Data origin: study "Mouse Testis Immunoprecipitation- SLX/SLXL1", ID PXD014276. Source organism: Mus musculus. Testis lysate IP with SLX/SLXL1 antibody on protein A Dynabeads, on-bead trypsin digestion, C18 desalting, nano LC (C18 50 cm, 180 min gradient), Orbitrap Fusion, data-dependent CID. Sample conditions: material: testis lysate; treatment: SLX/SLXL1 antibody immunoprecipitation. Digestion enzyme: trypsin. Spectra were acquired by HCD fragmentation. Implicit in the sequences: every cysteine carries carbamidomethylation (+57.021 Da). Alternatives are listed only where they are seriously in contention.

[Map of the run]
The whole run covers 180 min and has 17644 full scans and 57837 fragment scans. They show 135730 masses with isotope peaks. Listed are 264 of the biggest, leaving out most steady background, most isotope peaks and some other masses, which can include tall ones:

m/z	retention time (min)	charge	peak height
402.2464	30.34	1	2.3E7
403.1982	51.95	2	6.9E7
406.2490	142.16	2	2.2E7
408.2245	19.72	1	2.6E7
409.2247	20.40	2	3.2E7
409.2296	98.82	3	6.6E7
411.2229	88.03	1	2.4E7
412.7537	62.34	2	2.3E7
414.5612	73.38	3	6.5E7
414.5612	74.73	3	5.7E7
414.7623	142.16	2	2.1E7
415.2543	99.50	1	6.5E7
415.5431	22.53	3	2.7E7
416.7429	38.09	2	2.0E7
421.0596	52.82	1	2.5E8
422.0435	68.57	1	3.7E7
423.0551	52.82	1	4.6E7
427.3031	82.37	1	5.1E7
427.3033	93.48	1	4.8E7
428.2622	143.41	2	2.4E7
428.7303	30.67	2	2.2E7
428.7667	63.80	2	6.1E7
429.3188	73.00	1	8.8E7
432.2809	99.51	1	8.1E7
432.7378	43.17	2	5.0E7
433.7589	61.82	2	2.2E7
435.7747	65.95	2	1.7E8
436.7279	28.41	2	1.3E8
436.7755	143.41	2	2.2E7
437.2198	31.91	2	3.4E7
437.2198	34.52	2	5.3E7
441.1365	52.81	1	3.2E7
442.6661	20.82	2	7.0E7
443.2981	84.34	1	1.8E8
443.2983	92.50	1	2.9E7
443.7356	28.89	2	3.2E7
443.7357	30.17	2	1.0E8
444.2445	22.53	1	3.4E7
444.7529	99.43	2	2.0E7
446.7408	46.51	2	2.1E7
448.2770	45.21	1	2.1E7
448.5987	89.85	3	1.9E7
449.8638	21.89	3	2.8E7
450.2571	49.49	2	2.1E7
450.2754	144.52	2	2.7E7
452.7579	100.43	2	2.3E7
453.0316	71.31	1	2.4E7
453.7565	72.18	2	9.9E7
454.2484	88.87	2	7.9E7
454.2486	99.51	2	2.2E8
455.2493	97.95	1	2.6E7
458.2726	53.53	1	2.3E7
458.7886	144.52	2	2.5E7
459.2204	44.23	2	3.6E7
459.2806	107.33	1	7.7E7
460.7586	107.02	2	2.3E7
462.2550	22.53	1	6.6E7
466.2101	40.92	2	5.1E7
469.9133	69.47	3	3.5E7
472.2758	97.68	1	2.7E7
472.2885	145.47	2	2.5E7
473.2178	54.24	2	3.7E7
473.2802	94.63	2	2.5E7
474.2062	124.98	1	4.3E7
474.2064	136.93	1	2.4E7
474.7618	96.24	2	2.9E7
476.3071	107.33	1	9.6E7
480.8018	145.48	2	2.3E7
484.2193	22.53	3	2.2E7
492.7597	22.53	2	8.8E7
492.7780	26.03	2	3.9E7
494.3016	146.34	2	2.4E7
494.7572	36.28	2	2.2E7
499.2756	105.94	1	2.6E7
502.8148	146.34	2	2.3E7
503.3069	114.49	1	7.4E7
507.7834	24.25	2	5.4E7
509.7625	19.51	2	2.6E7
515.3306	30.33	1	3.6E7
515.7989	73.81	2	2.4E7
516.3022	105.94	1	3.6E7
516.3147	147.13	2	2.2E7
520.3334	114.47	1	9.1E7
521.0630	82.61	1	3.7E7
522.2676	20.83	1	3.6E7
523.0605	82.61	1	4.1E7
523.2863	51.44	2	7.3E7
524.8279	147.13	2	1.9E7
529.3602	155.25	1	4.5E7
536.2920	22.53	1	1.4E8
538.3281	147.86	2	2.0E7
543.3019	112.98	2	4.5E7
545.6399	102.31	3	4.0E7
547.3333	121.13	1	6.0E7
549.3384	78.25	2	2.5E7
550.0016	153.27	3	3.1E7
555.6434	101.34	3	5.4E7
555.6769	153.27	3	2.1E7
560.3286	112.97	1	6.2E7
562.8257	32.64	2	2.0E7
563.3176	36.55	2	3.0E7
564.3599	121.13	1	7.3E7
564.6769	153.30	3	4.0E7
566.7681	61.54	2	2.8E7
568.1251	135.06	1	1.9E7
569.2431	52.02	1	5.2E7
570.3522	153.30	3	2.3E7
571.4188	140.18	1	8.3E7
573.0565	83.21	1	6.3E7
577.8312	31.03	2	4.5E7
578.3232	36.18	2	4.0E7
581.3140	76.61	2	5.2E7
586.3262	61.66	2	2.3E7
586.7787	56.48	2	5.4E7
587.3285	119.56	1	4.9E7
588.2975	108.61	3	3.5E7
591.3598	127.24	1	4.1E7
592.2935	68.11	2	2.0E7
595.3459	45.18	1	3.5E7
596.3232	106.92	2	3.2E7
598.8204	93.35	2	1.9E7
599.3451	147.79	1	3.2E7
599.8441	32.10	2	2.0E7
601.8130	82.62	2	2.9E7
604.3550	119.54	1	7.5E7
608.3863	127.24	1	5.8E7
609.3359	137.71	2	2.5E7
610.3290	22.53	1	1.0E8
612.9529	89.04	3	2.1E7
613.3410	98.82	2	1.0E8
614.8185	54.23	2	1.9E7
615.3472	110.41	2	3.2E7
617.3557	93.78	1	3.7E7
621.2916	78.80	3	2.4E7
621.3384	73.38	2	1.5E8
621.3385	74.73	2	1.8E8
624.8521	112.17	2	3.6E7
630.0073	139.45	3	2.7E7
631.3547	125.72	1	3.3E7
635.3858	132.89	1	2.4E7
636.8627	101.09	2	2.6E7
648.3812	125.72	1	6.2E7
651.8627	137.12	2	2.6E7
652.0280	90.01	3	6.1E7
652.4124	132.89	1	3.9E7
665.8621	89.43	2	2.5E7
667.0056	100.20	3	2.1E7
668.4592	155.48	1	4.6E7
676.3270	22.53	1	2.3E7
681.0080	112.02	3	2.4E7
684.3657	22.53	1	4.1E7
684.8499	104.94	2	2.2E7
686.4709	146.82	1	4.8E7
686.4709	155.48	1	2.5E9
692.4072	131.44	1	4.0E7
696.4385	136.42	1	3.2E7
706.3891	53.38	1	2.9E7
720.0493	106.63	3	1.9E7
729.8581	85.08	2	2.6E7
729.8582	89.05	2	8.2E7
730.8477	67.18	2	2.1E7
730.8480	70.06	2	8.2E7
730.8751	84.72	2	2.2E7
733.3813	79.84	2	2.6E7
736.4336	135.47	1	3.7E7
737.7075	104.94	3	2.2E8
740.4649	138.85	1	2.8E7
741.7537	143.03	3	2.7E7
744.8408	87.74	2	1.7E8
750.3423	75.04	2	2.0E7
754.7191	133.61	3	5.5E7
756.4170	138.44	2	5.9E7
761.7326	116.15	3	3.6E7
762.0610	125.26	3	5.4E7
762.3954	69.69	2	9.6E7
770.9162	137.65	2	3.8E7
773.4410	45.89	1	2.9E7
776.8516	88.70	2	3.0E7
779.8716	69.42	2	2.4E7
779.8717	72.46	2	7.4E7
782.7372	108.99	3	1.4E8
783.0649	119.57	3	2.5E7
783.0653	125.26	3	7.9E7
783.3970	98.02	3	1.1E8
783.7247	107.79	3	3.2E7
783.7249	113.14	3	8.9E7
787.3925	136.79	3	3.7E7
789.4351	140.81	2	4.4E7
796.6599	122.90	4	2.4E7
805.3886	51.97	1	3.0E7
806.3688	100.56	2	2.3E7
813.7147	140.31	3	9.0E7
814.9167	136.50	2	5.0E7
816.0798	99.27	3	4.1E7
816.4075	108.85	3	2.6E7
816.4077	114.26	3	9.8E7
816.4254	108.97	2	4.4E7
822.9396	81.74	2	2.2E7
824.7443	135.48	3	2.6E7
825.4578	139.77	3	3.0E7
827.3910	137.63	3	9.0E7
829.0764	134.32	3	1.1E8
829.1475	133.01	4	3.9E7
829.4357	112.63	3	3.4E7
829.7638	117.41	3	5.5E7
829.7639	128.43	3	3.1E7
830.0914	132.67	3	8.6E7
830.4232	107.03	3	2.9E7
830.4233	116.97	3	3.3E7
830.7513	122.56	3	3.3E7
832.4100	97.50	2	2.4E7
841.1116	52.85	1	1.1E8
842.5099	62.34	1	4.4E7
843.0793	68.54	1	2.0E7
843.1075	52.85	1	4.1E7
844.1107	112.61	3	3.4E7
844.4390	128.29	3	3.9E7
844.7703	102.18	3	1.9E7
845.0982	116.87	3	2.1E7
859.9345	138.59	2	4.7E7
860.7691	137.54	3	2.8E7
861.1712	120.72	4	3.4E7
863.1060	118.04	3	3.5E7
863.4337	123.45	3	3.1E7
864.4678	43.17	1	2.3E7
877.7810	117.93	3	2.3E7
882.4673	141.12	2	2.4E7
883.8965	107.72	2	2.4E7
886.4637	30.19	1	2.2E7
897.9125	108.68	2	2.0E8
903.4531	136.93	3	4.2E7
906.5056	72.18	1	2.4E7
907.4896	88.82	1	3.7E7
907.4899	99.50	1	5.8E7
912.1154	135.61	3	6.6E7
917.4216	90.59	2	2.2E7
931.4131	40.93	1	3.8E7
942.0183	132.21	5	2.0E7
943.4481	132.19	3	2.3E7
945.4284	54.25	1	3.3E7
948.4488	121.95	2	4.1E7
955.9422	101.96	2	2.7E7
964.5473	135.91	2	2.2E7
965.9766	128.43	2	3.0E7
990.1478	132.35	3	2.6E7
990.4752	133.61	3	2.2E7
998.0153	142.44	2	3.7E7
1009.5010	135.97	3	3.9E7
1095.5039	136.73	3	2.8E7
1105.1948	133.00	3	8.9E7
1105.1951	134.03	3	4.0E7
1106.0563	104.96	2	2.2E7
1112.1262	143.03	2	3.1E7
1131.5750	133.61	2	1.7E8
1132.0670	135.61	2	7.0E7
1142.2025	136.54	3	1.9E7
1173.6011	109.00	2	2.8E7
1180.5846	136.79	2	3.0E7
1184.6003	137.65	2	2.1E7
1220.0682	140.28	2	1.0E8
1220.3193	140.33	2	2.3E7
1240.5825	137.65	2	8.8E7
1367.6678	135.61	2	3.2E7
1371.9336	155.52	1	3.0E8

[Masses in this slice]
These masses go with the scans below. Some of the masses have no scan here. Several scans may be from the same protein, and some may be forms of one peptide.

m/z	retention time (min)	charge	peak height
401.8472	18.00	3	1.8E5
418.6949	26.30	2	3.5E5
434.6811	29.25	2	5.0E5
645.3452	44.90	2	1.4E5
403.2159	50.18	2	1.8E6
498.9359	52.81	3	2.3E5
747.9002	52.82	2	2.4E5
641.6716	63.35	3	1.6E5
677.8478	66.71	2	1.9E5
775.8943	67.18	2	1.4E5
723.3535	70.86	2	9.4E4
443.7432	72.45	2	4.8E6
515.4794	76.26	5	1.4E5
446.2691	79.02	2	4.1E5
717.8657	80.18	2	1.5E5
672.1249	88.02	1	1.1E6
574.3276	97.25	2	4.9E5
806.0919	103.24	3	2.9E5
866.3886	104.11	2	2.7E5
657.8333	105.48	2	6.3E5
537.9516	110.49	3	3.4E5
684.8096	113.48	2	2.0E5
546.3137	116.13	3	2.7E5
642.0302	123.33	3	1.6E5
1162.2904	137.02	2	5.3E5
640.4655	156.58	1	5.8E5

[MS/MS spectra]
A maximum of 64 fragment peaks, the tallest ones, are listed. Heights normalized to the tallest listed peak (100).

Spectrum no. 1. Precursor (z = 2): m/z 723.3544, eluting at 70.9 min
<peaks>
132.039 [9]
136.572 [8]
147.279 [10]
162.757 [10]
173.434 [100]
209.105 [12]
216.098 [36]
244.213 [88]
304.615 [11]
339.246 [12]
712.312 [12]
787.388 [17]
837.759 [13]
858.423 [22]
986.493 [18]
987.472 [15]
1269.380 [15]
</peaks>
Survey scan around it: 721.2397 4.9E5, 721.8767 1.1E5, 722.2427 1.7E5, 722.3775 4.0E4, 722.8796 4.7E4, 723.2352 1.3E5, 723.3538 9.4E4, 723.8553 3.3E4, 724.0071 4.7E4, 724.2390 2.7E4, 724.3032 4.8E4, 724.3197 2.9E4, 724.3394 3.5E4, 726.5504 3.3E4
Fragment annotation: 216.098 -> b2 | 787.388 -> y7 | 858.423 -> y8 | 986.493 -> y9
Peptide: SQMLQAACNVAPR
Posterior probability: 0.90
Also possible: none in contention
Protein: DNA helicase MCM8 (Mcm8, Q9CWV1)

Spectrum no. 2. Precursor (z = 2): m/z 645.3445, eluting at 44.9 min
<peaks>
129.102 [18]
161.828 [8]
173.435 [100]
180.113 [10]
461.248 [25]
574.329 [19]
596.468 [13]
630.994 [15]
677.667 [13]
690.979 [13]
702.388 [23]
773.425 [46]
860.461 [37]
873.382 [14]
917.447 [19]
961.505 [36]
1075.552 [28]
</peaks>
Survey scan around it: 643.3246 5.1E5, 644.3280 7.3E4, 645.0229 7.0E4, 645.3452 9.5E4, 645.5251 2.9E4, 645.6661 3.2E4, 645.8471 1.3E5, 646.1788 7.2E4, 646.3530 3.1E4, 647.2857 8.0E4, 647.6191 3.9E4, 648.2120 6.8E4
Fragment annotation: 461.248 -> y4 | 574.329 -> y5 | 702.388 -> y6 | 773.425 -> y7 | 860.461 -> y8 | 961.505 -> y9 | 1075.552 -> y10
Peptide: ITNTSAQITGQR
Posterior probability: 0.99
Also possible: none in contention
Protein: Polyadenylate-binding protein (Pabpc2, Q62029)

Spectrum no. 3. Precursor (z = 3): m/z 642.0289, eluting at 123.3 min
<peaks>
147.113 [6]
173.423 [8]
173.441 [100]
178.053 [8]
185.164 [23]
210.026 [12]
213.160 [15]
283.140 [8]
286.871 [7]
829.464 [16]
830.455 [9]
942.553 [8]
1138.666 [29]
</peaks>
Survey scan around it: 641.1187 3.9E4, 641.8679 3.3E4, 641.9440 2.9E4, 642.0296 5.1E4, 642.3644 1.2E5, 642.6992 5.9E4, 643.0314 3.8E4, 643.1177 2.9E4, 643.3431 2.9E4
Fragment annotation: 147.113 -> y1 | 185.164 -> a2 | 213.160 -> b2 | 829.464 -> y7 | 942.553 -> y8 | 1138.666 -> y10
Peptide: LVVNSLCPVIFGHELVK
Posterior probability: 0.90
Also possible: none in contention
Protein: DNA helicase MCM8 (Mcm8, Q9CWV1)

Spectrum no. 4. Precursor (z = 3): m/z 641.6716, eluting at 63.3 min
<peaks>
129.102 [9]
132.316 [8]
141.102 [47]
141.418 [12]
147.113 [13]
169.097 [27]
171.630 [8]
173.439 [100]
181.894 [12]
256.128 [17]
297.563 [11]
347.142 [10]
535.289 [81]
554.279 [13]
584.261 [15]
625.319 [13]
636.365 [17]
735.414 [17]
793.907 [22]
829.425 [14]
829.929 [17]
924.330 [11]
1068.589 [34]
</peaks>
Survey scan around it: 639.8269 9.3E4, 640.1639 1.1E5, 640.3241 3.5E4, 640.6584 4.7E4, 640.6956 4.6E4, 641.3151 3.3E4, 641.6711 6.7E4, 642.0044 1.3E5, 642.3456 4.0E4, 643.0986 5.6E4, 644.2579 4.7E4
Fragment annotation: 129.102 -> y1-18 | 141.102 -> a2 | 147.113 -> y1 | 169.097 -> b2 | 256.128 -> internal-PAS | 535.289 -> y4 | 735.414 -> y6 | 793.907 -> y15^2 | 829.425 -> y16^2 | 829.929 -> y16^2 isotope | 1068.589 -> y9
Peptide: PAPASSATATPVHSIPQYK
Posterior probability: 0.90
Also possible: none in contention
Protein: Polyadenylate-binding protein (Pabpc2, Q62029)

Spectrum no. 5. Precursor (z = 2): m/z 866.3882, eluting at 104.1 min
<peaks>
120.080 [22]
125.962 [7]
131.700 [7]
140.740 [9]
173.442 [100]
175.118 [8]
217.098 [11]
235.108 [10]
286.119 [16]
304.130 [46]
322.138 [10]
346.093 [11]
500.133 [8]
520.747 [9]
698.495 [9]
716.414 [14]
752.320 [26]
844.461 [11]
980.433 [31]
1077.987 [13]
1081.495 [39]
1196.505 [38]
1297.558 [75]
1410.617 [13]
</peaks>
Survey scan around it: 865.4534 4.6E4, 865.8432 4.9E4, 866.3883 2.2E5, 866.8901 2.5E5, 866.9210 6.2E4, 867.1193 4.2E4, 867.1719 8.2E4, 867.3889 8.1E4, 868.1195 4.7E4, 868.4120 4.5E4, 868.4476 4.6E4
Fragment annotation: 120.080 -> imm(F) | 175.118 -> y1 | 217.098 -> b2-18 | 235.108 -> b2 | 304.130 -> b3-18 | 322.138 -> b3 | 752.320 -> y6 | 980.433 -> y8 | 1081.495 -> y9 | 1196.505 -> y10 | 1297.558 -> y11 | 1410.617 -> y12
Peptide: FSSITDTDICNAMTR
Posterior probability: 0.99
Also possible: none in contention
Protein: DNA topoisomerase 3-beta-1 (Top3b, Q9Z321)

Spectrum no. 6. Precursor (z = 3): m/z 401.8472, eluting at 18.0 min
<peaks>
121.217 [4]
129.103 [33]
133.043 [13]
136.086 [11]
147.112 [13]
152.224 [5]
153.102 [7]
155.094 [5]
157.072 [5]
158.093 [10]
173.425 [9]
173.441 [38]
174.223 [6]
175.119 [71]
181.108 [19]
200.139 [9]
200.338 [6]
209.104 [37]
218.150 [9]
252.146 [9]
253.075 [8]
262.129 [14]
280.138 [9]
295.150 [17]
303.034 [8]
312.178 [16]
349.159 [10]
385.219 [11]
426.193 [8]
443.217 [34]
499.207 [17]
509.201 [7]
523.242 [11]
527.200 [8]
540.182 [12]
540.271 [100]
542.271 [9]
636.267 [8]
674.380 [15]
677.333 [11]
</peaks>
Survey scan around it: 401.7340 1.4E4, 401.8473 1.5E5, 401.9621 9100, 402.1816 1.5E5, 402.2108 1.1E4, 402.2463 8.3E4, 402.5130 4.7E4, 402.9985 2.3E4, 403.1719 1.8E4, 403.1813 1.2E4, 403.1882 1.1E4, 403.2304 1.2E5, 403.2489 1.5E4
Fragment annotation: 133.043 -> imm(C(cam)) | 158.093 -> y1-17 | 175.119 -> y1 | 181.108 -> a2 | 209.104 -> b2 | 252.146 -> a3 | 262.129 -> b3-18 | 280.138 -> b3 | 295.150 -> y2-17 | 312.178 -> y2 | 349.159 -> b4-18 | 426.193 -> y3-17 | 443.217 -> y3 | 499.207 -> a5 | 509.201 -> b5-18 | 523.242 -> y4-17 | 527.200 -> b5 | 540.271 -> y4 | 677.333 -> y5
Peptide: HAASCHPMHR
Posterior probability: 0.99
Also possible: none in contention
Protein: DNA topoisomerase 3-beta-1 (Top3b, Q9Z321)

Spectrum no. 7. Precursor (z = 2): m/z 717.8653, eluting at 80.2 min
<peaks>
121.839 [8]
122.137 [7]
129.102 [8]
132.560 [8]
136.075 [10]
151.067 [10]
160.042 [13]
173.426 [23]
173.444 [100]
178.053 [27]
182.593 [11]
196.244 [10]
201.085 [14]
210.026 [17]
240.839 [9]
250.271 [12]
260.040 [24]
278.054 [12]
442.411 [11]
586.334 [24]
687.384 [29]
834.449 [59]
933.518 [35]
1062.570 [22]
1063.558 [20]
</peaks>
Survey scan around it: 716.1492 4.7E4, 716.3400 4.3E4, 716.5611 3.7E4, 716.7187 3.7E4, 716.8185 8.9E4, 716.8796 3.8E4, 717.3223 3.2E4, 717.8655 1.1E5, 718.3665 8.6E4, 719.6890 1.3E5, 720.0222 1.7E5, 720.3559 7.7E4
Fragment annotation: 201.085 -> b2 | 586.334 -> y5 | 687.384 -> y6 | 834.449 -> y7 | 933.518 -> y8 | 1062.570 -> y9
Peptide: EAATEVFTPVQSR
Posterior probability: 0.99
Also possible: none in contention
Protein: Zinc finger protein 541 (Znf541, Q0GGX2)

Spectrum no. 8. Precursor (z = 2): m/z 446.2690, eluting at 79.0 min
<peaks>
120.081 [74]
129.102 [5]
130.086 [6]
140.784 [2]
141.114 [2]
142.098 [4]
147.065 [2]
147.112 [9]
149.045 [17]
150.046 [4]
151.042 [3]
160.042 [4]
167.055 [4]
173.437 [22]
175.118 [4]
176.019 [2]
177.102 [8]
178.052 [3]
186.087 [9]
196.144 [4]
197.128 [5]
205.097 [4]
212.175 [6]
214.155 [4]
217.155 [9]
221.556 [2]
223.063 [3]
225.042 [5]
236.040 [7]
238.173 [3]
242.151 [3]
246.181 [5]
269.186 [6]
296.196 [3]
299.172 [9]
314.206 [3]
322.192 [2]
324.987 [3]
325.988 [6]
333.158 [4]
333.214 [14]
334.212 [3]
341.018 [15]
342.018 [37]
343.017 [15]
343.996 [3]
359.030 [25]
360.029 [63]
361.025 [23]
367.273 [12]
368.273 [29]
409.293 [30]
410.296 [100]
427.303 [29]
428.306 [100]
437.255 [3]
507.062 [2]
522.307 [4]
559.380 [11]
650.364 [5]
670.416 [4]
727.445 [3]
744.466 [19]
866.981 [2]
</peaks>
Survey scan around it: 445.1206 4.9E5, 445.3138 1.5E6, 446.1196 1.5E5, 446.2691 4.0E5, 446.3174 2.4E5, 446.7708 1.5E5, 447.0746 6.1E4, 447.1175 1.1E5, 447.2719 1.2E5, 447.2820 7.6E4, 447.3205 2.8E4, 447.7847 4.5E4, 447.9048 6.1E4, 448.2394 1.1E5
Fragment annotation: 120.081 -> imm(F) | 129.102 -> y1-18 | 130.086 -> y1-17 | 147.112 -> y1 | 177.102 -> a2 | 205.097 -> b2 | 246.181 -> y2 | 333.158 -> b3 | 333.214 -> y3 | 437.255 -> parent-18^2 | 559.380 -> y5 | 670.416 -> y6-17 | 727.445 -> y7-17 | 744.466 -> y7
Peptide: FGQILSVK
Posterior probability: 0.99
Also possible: none in contention
Protein: Polyadenylate-binding protein (Pabpc2, Q62029)

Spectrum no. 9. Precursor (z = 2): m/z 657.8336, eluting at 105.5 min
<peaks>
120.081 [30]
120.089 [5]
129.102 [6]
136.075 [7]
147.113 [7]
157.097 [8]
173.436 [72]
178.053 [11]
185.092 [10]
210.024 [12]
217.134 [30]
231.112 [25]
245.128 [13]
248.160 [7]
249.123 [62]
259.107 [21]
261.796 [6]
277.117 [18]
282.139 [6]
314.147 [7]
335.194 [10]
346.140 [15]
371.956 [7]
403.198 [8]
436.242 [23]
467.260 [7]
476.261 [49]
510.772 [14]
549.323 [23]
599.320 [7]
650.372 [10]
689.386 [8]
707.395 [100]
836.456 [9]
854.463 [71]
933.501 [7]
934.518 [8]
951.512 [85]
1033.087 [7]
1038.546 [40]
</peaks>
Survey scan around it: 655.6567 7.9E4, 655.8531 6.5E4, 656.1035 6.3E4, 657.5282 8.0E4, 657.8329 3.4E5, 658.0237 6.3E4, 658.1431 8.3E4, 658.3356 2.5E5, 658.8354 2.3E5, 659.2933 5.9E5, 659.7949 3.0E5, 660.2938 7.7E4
Fragment annotation: 120.081 -> imm(F) | 129.102 -> y1-18 | 147.113 -> y1 | 157.097 -> internal-SP-28 | 185.092 -> internal-SP | 217.134 -> internal-PF-28 | 245.128 -> internal-PF | 248.160 -> y2 | 249.123 -> a2 | 259.107 -> b2-18 | 277.117 -> b2 | 335.194 -> y3 | 346.140 -> b3-18 | 403.198 -> internal-PFGT | 436.242 -> y4 | 467.260 -> y9-18^2 | 476.261 -> y9^2 | 510.772 -> y10-18^2 | 549.323 -> y5 | 650.372 -> y6 | 689.386 -> y7-18 | 707.395 -> y7 | 836.456 -> y8-18 | 854.463 -> y8 | 933.501 -> y9-18 | 951.512 -> y9 | 1038.546 -> y10
Peptide: EFSPFGTITSTK
Posterior probability: 0.99
Also possible: none in contention
Protein: Polyadenylate-binding protein (Pabpc2, Q62029)

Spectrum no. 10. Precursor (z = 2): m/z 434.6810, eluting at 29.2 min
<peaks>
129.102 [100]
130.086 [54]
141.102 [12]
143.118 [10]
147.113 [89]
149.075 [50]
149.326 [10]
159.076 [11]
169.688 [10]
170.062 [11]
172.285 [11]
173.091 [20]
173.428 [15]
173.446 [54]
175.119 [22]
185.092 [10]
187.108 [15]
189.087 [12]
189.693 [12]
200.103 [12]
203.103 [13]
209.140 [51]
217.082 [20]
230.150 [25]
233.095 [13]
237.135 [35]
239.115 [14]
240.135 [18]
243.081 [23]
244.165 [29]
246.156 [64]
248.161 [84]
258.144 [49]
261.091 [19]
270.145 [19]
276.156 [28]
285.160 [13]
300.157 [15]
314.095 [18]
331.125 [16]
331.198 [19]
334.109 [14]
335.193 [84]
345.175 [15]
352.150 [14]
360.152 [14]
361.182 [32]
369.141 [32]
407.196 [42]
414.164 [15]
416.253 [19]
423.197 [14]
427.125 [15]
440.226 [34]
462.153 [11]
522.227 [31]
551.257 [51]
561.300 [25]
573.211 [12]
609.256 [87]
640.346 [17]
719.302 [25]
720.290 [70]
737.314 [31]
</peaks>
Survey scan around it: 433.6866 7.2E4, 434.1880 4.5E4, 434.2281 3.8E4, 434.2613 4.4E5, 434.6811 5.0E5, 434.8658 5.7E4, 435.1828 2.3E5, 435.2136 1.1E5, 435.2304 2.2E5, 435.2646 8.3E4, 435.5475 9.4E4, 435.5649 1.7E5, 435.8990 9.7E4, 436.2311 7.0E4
Fragment annotation: 129.102 -> y1-18 | 130.086 -> y1-17 | 147.113 -> y1 | 243.081 -> b2-17 | 258.144 -> y2-18 | 276.156 -> y2 | 331.125 -> internal-QSD | 334.109 -> internal-SDM | 360.152 -> y6-18^2 | 407.196 -> y3 | 522.227 -> y4 | 609.256 -> y5 | 719.302 -> y6-18 | 720.290 -> y6-17 | 737.314 -> y6
Peptide: MQSDMEK
Posterior probability: 0.99
Also possible: none in contention
Protein: Zinc finger protein RFP (Trim27, Q62158)

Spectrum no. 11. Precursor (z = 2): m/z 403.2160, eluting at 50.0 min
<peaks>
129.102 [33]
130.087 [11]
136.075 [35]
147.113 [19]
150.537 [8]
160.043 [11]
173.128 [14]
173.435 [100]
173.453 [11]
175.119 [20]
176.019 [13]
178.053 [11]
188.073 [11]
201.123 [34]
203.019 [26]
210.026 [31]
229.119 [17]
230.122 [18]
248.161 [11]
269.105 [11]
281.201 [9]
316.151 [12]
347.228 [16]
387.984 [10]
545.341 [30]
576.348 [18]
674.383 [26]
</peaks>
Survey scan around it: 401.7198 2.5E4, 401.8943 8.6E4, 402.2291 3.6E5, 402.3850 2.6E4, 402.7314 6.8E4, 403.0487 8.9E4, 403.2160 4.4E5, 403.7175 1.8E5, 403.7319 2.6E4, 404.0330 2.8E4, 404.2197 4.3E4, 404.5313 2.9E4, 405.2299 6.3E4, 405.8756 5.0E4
Fragment annotation: no ion series assigned
Peptide: no reliable match

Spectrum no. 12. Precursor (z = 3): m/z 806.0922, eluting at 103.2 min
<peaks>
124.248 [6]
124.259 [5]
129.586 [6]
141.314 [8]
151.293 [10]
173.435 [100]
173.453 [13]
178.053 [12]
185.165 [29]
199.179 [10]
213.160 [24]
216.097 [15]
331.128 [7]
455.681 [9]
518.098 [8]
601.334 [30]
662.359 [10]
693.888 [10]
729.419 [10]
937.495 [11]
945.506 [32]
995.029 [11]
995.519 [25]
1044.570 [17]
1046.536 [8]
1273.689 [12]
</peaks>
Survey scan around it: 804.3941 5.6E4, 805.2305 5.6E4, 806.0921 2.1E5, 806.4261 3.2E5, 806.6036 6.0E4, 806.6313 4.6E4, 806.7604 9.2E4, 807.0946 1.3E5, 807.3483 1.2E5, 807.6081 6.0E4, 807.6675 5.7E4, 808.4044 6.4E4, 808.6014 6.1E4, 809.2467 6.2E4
Fragment annotation: 185.165 -> a2 | 213.160 -> b2 | 331.128 -> internal-SQD | 601.334 -> y5 | 729.419 -> y6 | 937.495 -> y17^2 | 945.506 -> y8 | 995.029 -> y18^2 | 1044.570 -> y9
Peptide: VLSQDSNTSVLEVVSEKPLSER
Posterior probability: 0.90
Also possible: none in contention
Protein: DNA helicase MCM8 (Mcm8, Q9CWV1)

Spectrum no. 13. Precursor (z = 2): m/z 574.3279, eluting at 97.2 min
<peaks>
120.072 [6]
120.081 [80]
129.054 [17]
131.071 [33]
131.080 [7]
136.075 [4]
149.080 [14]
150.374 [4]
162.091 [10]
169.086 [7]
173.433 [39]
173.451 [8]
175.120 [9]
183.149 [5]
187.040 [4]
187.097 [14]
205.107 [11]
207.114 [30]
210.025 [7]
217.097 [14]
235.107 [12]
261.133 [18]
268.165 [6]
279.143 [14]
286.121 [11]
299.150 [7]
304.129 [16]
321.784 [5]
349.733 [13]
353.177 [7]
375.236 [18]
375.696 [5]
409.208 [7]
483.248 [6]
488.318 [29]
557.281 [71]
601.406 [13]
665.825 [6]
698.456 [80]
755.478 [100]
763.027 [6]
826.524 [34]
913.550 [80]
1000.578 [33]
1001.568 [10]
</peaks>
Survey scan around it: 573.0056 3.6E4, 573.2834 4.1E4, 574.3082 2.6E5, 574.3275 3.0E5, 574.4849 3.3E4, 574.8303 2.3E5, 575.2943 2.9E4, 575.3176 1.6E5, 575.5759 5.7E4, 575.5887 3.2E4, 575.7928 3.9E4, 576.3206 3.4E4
Fragment annotation: 120.081 -> imm(F) | 175.120 -> y1 | 207.114 -> a2 | 217.097 -> b2-18 | 235.107 -> b2 | 268.165 -> internal-GPI | 304.129 -> b3-18 | 349.733 -> y6^2 | 375.236 -> y3 | 488.318 -> y4 | 601.406 -> y5 | 698.456 -> y6 | 755.478 -> y7 | 826.524 -> y8 | 913.550 -> y9 | 1000.578 -> y10
Peptide: FSSAGPILSIR
Posterior probability: 0.99
Also possible: none in contention
Protein: Polyadenylate-binding protein (Pabpc2, Q62029)

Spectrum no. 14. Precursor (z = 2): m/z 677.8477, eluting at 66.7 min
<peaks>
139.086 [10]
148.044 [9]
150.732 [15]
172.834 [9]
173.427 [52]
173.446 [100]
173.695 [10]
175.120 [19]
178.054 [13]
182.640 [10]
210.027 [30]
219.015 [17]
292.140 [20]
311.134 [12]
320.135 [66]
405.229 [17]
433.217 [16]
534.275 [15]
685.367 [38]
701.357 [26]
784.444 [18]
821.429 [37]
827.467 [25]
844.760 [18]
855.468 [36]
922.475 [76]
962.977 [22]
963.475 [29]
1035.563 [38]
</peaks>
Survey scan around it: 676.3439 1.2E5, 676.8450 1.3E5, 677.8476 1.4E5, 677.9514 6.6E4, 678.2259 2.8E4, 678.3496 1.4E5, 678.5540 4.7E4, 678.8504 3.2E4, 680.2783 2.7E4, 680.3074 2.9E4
Fragment annotation: 175.120 -> y1 | 292.140 -> a3 | 320.135 -> b3 | 405.229 -> a4 | 433.217 -> b4 | 534.275 -> b5 | 821.429 -> y6 | 922.475 -> y7 | 1035.563 -> y8
Peptide: (pyro)-QAHLTNQYIQR
Posterior probability: 0.90
Also possible: none in contention
Protein: Polyadenylate-binding protein (Pabpc2, Q62029)

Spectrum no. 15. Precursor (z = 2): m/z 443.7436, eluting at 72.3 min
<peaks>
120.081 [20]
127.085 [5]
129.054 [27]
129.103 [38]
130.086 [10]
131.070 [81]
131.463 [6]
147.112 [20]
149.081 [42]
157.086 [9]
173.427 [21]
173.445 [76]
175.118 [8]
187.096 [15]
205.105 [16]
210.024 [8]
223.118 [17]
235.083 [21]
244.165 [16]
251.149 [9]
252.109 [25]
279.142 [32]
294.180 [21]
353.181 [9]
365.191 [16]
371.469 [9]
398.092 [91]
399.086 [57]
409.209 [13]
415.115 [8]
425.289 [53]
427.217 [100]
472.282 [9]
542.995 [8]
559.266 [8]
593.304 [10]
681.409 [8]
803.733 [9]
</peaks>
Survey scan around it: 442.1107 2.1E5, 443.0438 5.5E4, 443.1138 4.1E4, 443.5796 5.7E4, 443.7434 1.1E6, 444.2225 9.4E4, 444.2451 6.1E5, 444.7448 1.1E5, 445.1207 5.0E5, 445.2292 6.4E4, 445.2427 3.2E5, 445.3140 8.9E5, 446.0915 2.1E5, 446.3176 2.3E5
Fragment annotation: 120.081 -> imm(F) | 129.103 -> y1-18 | 130.086 -> y1-17 | 147.112 -> y1 | 251.149 -> b2 | 294.180 -> y2 | 365.191 -> b3 | 593.304 -> b5
Peptide: LHNDLFK
Posterior probability: 0.35
Also possible: NHVLEFK (0.05); something unlisted (0.60)
Protein: Zinc finger FYVE domain-containing protein 1 (Zfyve1, Q810J8), if the peptide is right

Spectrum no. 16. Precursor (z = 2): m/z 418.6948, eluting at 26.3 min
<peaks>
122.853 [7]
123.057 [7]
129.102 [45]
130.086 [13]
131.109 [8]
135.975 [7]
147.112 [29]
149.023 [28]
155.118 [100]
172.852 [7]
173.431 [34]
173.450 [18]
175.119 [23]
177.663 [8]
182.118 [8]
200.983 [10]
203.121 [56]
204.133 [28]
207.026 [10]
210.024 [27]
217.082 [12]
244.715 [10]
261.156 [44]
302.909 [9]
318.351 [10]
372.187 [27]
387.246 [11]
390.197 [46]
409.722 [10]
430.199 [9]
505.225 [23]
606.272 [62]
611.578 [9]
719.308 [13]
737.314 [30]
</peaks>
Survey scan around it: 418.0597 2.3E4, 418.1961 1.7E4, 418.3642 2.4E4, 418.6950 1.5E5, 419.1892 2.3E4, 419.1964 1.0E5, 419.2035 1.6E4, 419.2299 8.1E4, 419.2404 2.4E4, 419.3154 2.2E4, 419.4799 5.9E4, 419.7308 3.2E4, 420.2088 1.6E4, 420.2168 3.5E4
Fragment annotation: 129.102 -> y1-18 | 130.086 -> y1-17 | 147.112 -> y1 | 203.121 -> a2 | 204.133 -> y2 | 217.082 -> internal-TD | 261.156 -> y3 | 372.187 -> y4-18 | 390.197 -> y4 | 505.225 -> y5 | 606.272 -> y6 | 719.308 -> y7-18 | 737.314 -> y7
Peptide: VMTDEGGK
Posterior probability: 0.99
Also possible: none in contention
Protein: Polyadenylate-binding protein (Pabpc2, Q62029)

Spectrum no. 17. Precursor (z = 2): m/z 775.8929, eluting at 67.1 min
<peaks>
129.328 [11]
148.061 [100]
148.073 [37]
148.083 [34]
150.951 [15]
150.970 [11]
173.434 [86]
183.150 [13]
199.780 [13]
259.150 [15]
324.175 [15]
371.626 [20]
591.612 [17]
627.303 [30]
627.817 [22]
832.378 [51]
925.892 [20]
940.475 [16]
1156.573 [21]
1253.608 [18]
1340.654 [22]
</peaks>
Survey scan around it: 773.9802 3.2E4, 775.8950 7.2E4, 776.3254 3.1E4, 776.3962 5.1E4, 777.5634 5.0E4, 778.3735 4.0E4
Fragment annotation: 183.150 -> a2 | 627.303 -> y13^2 | 832.378 -> y8 | 1156.573 -> y12 | 1253.608 -> y13 | 1340.654 -> y14
Peptide: IPSPGPAVGPSDTEAR
Posterior probability: 0.90
Also possible: none in contention
Protein: Zinc finger protein 541 (Znf541, Q0GGX2)

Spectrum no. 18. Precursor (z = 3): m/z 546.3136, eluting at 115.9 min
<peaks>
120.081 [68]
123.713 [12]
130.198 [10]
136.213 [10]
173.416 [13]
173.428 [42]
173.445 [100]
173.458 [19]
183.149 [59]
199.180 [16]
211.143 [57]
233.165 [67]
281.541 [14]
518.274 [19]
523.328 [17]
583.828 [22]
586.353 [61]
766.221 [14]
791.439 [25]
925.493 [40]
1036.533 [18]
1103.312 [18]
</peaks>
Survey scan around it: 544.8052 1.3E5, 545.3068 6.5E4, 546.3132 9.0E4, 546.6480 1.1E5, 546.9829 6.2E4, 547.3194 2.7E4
Fragment annotation: 120.081 -> imm(F) | 183.149 -> internal-PL-28 | 211.143 -> internal-PL | 233.165 -> a2 | 518.274 -> y10-18^2 | 523.328 -> internal-PLIQA | 583.828 -> y11^2 | 586.353 -> y6 | 925.493 -> y9 | 1036.533 -> y10-17
Peptide: LFPLIQAMHPTLAGK
Posterior probability: 0.60
Also possible: something unlisted (0.40)
Protein: Polyadenylate-binding protein (Pabpc2, Q62029), if the peptide is right

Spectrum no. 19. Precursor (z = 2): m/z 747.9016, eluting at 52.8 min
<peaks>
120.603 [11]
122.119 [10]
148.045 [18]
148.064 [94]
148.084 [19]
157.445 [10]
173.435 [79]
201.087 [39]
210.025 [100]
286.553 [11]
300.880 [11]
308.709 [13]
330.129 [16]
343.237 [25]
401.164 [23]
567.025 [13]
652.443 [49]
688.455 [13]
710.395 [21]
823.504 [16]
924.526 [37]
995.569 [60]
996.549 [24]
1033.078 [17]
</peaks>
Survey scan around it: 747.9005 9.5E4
Fragment annotation: 201.087 -> b2 | 330.129 -> b3 | 401.164 -> b4 | 710.395 -> y6 | 924.526 -> y8 | 995.569 -> y9
Peptide: AEEAVATLQAHQVK
Posterior probability: 0.90
Also possible: none in contention
Protein: Polyadenylate-binding protein (Pabpc2, Q62029)

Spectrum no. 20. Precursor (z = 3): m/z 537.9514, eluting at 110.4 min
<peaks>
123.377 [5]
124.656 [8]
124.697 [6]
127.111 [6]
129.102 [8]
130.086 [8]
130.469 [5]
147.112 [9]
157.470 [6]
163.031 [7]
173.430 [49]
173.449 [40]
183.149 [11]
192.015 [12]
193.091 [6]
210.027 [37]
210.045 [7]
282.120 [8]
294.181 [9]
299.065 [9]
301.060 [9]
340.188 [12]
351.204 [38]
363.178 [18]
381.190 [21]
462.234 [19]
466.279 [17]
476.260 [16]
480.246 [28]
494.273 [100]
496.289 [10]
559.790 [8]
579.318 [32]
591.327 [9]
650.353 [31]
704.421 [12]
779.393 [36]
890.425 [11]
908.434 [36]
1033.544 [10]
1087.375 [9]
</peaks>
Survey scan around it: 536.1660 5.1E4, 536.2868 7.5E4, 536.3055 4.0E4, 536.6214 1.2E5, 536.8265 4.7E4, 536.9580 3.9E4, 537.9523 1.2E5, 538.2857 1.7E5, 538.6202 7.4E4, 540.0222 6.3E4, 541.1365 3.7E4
Fragment annotation: 129.102 -> y1-18 | 130.086 -> y1-17 | 147.112 -> y1 | 282.120 -> b3 | 294.181 -> y2 | 340.188 -> internal-PLE | 351.204 -> y3 | 363.178 -> b4-18 | 381.190 -> b4 | 462.234 -> y4-18 | 466.279 -> a5 | 476.260 -> b5-18 | 480.246 -> y4 | 494.273 -> b5 | 559.790 -> y10^2 | 579.318 -> y5 | 591.327 -> b6 | 650.353 -> y6 | 704.421 -> b7 | 779.393 -> y7 | 890.425 -> y8-18 | 908.434 -> y8 | 1033.544 -> b10
Peptide: GHSVLPLEEAVEGFK
Posterior probability: 0.99
Also possible: none in contention
Protein: Zinc finger protein RFP (Trim27, Q62158)

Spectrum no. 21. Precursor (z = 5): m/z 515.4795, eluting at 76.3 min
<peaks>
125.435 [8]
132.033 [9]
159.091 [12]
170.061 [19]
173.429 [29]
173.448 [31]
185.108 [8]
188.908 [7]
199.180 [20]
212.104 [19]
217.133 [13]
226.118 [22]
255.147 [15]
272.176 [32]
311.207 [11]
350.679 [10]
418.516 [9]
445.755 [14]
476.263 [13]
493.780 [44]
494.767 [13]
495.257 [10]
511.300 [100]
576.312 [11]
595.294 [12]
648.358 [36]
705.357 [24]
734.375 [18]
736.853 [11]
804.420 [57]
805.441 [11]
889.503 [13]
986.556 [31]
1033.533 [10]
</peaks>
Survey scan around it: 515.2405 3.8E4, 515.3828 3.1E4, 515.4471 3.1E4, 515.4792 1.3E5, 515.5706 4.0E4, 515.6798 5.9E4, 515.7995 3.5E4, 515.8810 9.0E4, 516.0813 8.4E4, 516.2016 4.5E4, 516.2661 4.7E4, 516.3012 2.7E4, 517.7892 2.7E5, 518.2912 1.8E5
Fragment annotation: 159.091 -> imm(W) | 212.104 -> internal-PN | 226.118 -> internal-PGA | 255.147 -> y2-17 | 272.176 -> y2 | 476.263 -> internal-PGAIH | 493.780 -> y10^2 | 511.300 -> y5 | 648.358 -> y6 | 889.503 -> y9 | 986.556 -> y10 | 1033.533 -> b9
Peptide: WIAQGSRPHPFPNVPGAIHPAAPR
Posterior probability: 0.90
Also possible: none in contention
Protein: Polyadenylate-binding protein (Pabpc2, Q62029)

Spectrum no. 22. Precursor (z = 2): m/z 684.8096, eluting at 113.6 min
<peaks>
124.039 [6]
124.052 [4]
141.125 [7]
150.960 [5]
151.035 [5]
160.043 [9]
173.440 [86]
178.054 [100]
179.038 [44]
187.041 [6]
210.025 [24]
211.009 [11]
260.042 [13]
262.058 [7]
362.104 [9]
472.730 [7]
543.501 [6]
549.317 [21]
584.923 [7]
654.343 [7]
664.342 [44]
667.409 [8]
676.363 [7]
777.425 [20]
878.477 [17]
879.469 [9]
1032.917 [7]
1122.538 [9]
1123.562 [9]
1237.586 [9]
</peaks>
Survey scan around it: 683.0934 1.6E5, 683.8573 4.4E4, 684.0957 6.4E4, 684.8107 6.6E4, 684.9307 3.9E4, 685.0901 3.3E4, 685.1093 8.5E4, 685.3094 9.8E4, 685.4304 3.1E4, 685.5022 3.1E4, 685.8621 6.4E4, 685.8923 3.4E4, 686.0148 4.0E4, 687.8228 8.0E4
Fragment annotation: 362.104 -> b3 | 549.317 -> y5 | 664.342 -> y6 | 777.425 -> y7 | 878.477 -> y8 | 1122.538 -> y10 | 1237.586 -> y11
Peptide: MDDETLN(deam)GLFGR
Posterior probability: 0.99
Also possible: none in contention
Protein: Polyadenylate-binding protein (Pabpc2, Q62029)

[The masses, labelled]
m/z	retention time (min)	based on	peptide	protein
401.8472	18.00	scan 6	HAASCHPMHR	Top3b
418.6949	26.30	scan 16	VMTDEGGK	Pabpc2
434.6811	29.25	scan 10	MQSDMEK	Trim27
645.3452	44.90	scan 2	ITNTSAQITGQR	Pabpc2
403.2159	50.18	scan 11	unknown	-
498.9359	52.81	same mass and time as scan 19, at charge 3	AEEAVATLQAHQVK	Pabpc2
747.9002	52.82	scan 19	AEEAVATLQAHQVK	Pabpc2
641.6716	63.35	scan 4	PAPASSATATPVHSIPQYK	Pabpc2
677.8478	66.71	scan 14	(pyro)-QAHLTNQYIQR	Pabpc2
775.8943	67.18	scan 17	IPSPGPAVGPSDTEAR	Znf541
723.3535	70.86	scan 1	SQMLQAACNVAPR	Mcm8
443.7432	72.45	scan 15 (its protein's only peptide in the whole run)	LHNDLFK (only a guess)	Zfyve1, if the peptide is right (rests on one peptide)
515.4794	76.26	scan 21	WIAQGSRPHPFPNVPGAIHPAAPR	Pabpc2
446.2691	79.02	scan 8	FGQILSVK	Pabpc2
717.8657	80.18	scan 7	EAATEVFTPVQSR	Znf541
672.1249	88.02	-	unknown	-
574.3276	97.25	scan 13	FSSAGPILSIR	Pabpc2
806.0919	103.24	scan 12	VLSQDSNTSVLEVVSEKPLSER	Mcm8
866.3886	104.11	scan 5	FSSITDTDICNAMTR	Top3b
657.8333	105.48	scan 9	EFSPFGTITSTK	Pabpc2
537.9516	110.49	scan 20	GHSVLPLEEAVEGFK	Trim27
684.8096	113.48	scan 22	MDDETLN(deam)GLFGR	Pabpc2
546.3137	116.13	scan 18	LFPLIQAMHPTLAGK (uncertain)	Pabpc2, if the peptide is right
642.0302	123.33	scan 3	LVVNSLCPVIFGHELVK	Mcm8
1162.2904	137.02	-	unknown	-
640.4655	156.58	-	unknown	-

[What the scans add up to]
- Scans 1, 3 and 12: 3 peptides of DNA helicase MCM8 (Mcm8, Q9CWV1). These scans cover residues 398-414, 454-466 and 621-642 of its 833 residues.
- Scans 2, 4, 8, 9, 13, 14, 16, 19, 21 and 22: 10 peptides of Polyadenylate-binding protein (Pabpc2, Q62029). These scans cover residues 31-41, 202-229, 313-324, 375-385, 434-457, 478-508 and 599-612 of its 628 residues. Scan 18 may belong here too.
- Scans 5 and 6: 2 peptides of DNA topoisomerase 3-beta-1 (Top3b, Q9Z321). These scans cover residues 152-166 and 815-824 of its 862 residues.
- Scans 7 and 17: 2 peptides of Zinc finger protein 541 (Znf541, Q0GGX2). These scans cover residues 287-302 and 343-355 of its 1363 residues.
- Scans 10 and 20: 2 peptides of Zinc finger protein RFP (Trim27, Q62158). These scans cover residues 126-140 and 298-304 of its 513 residues.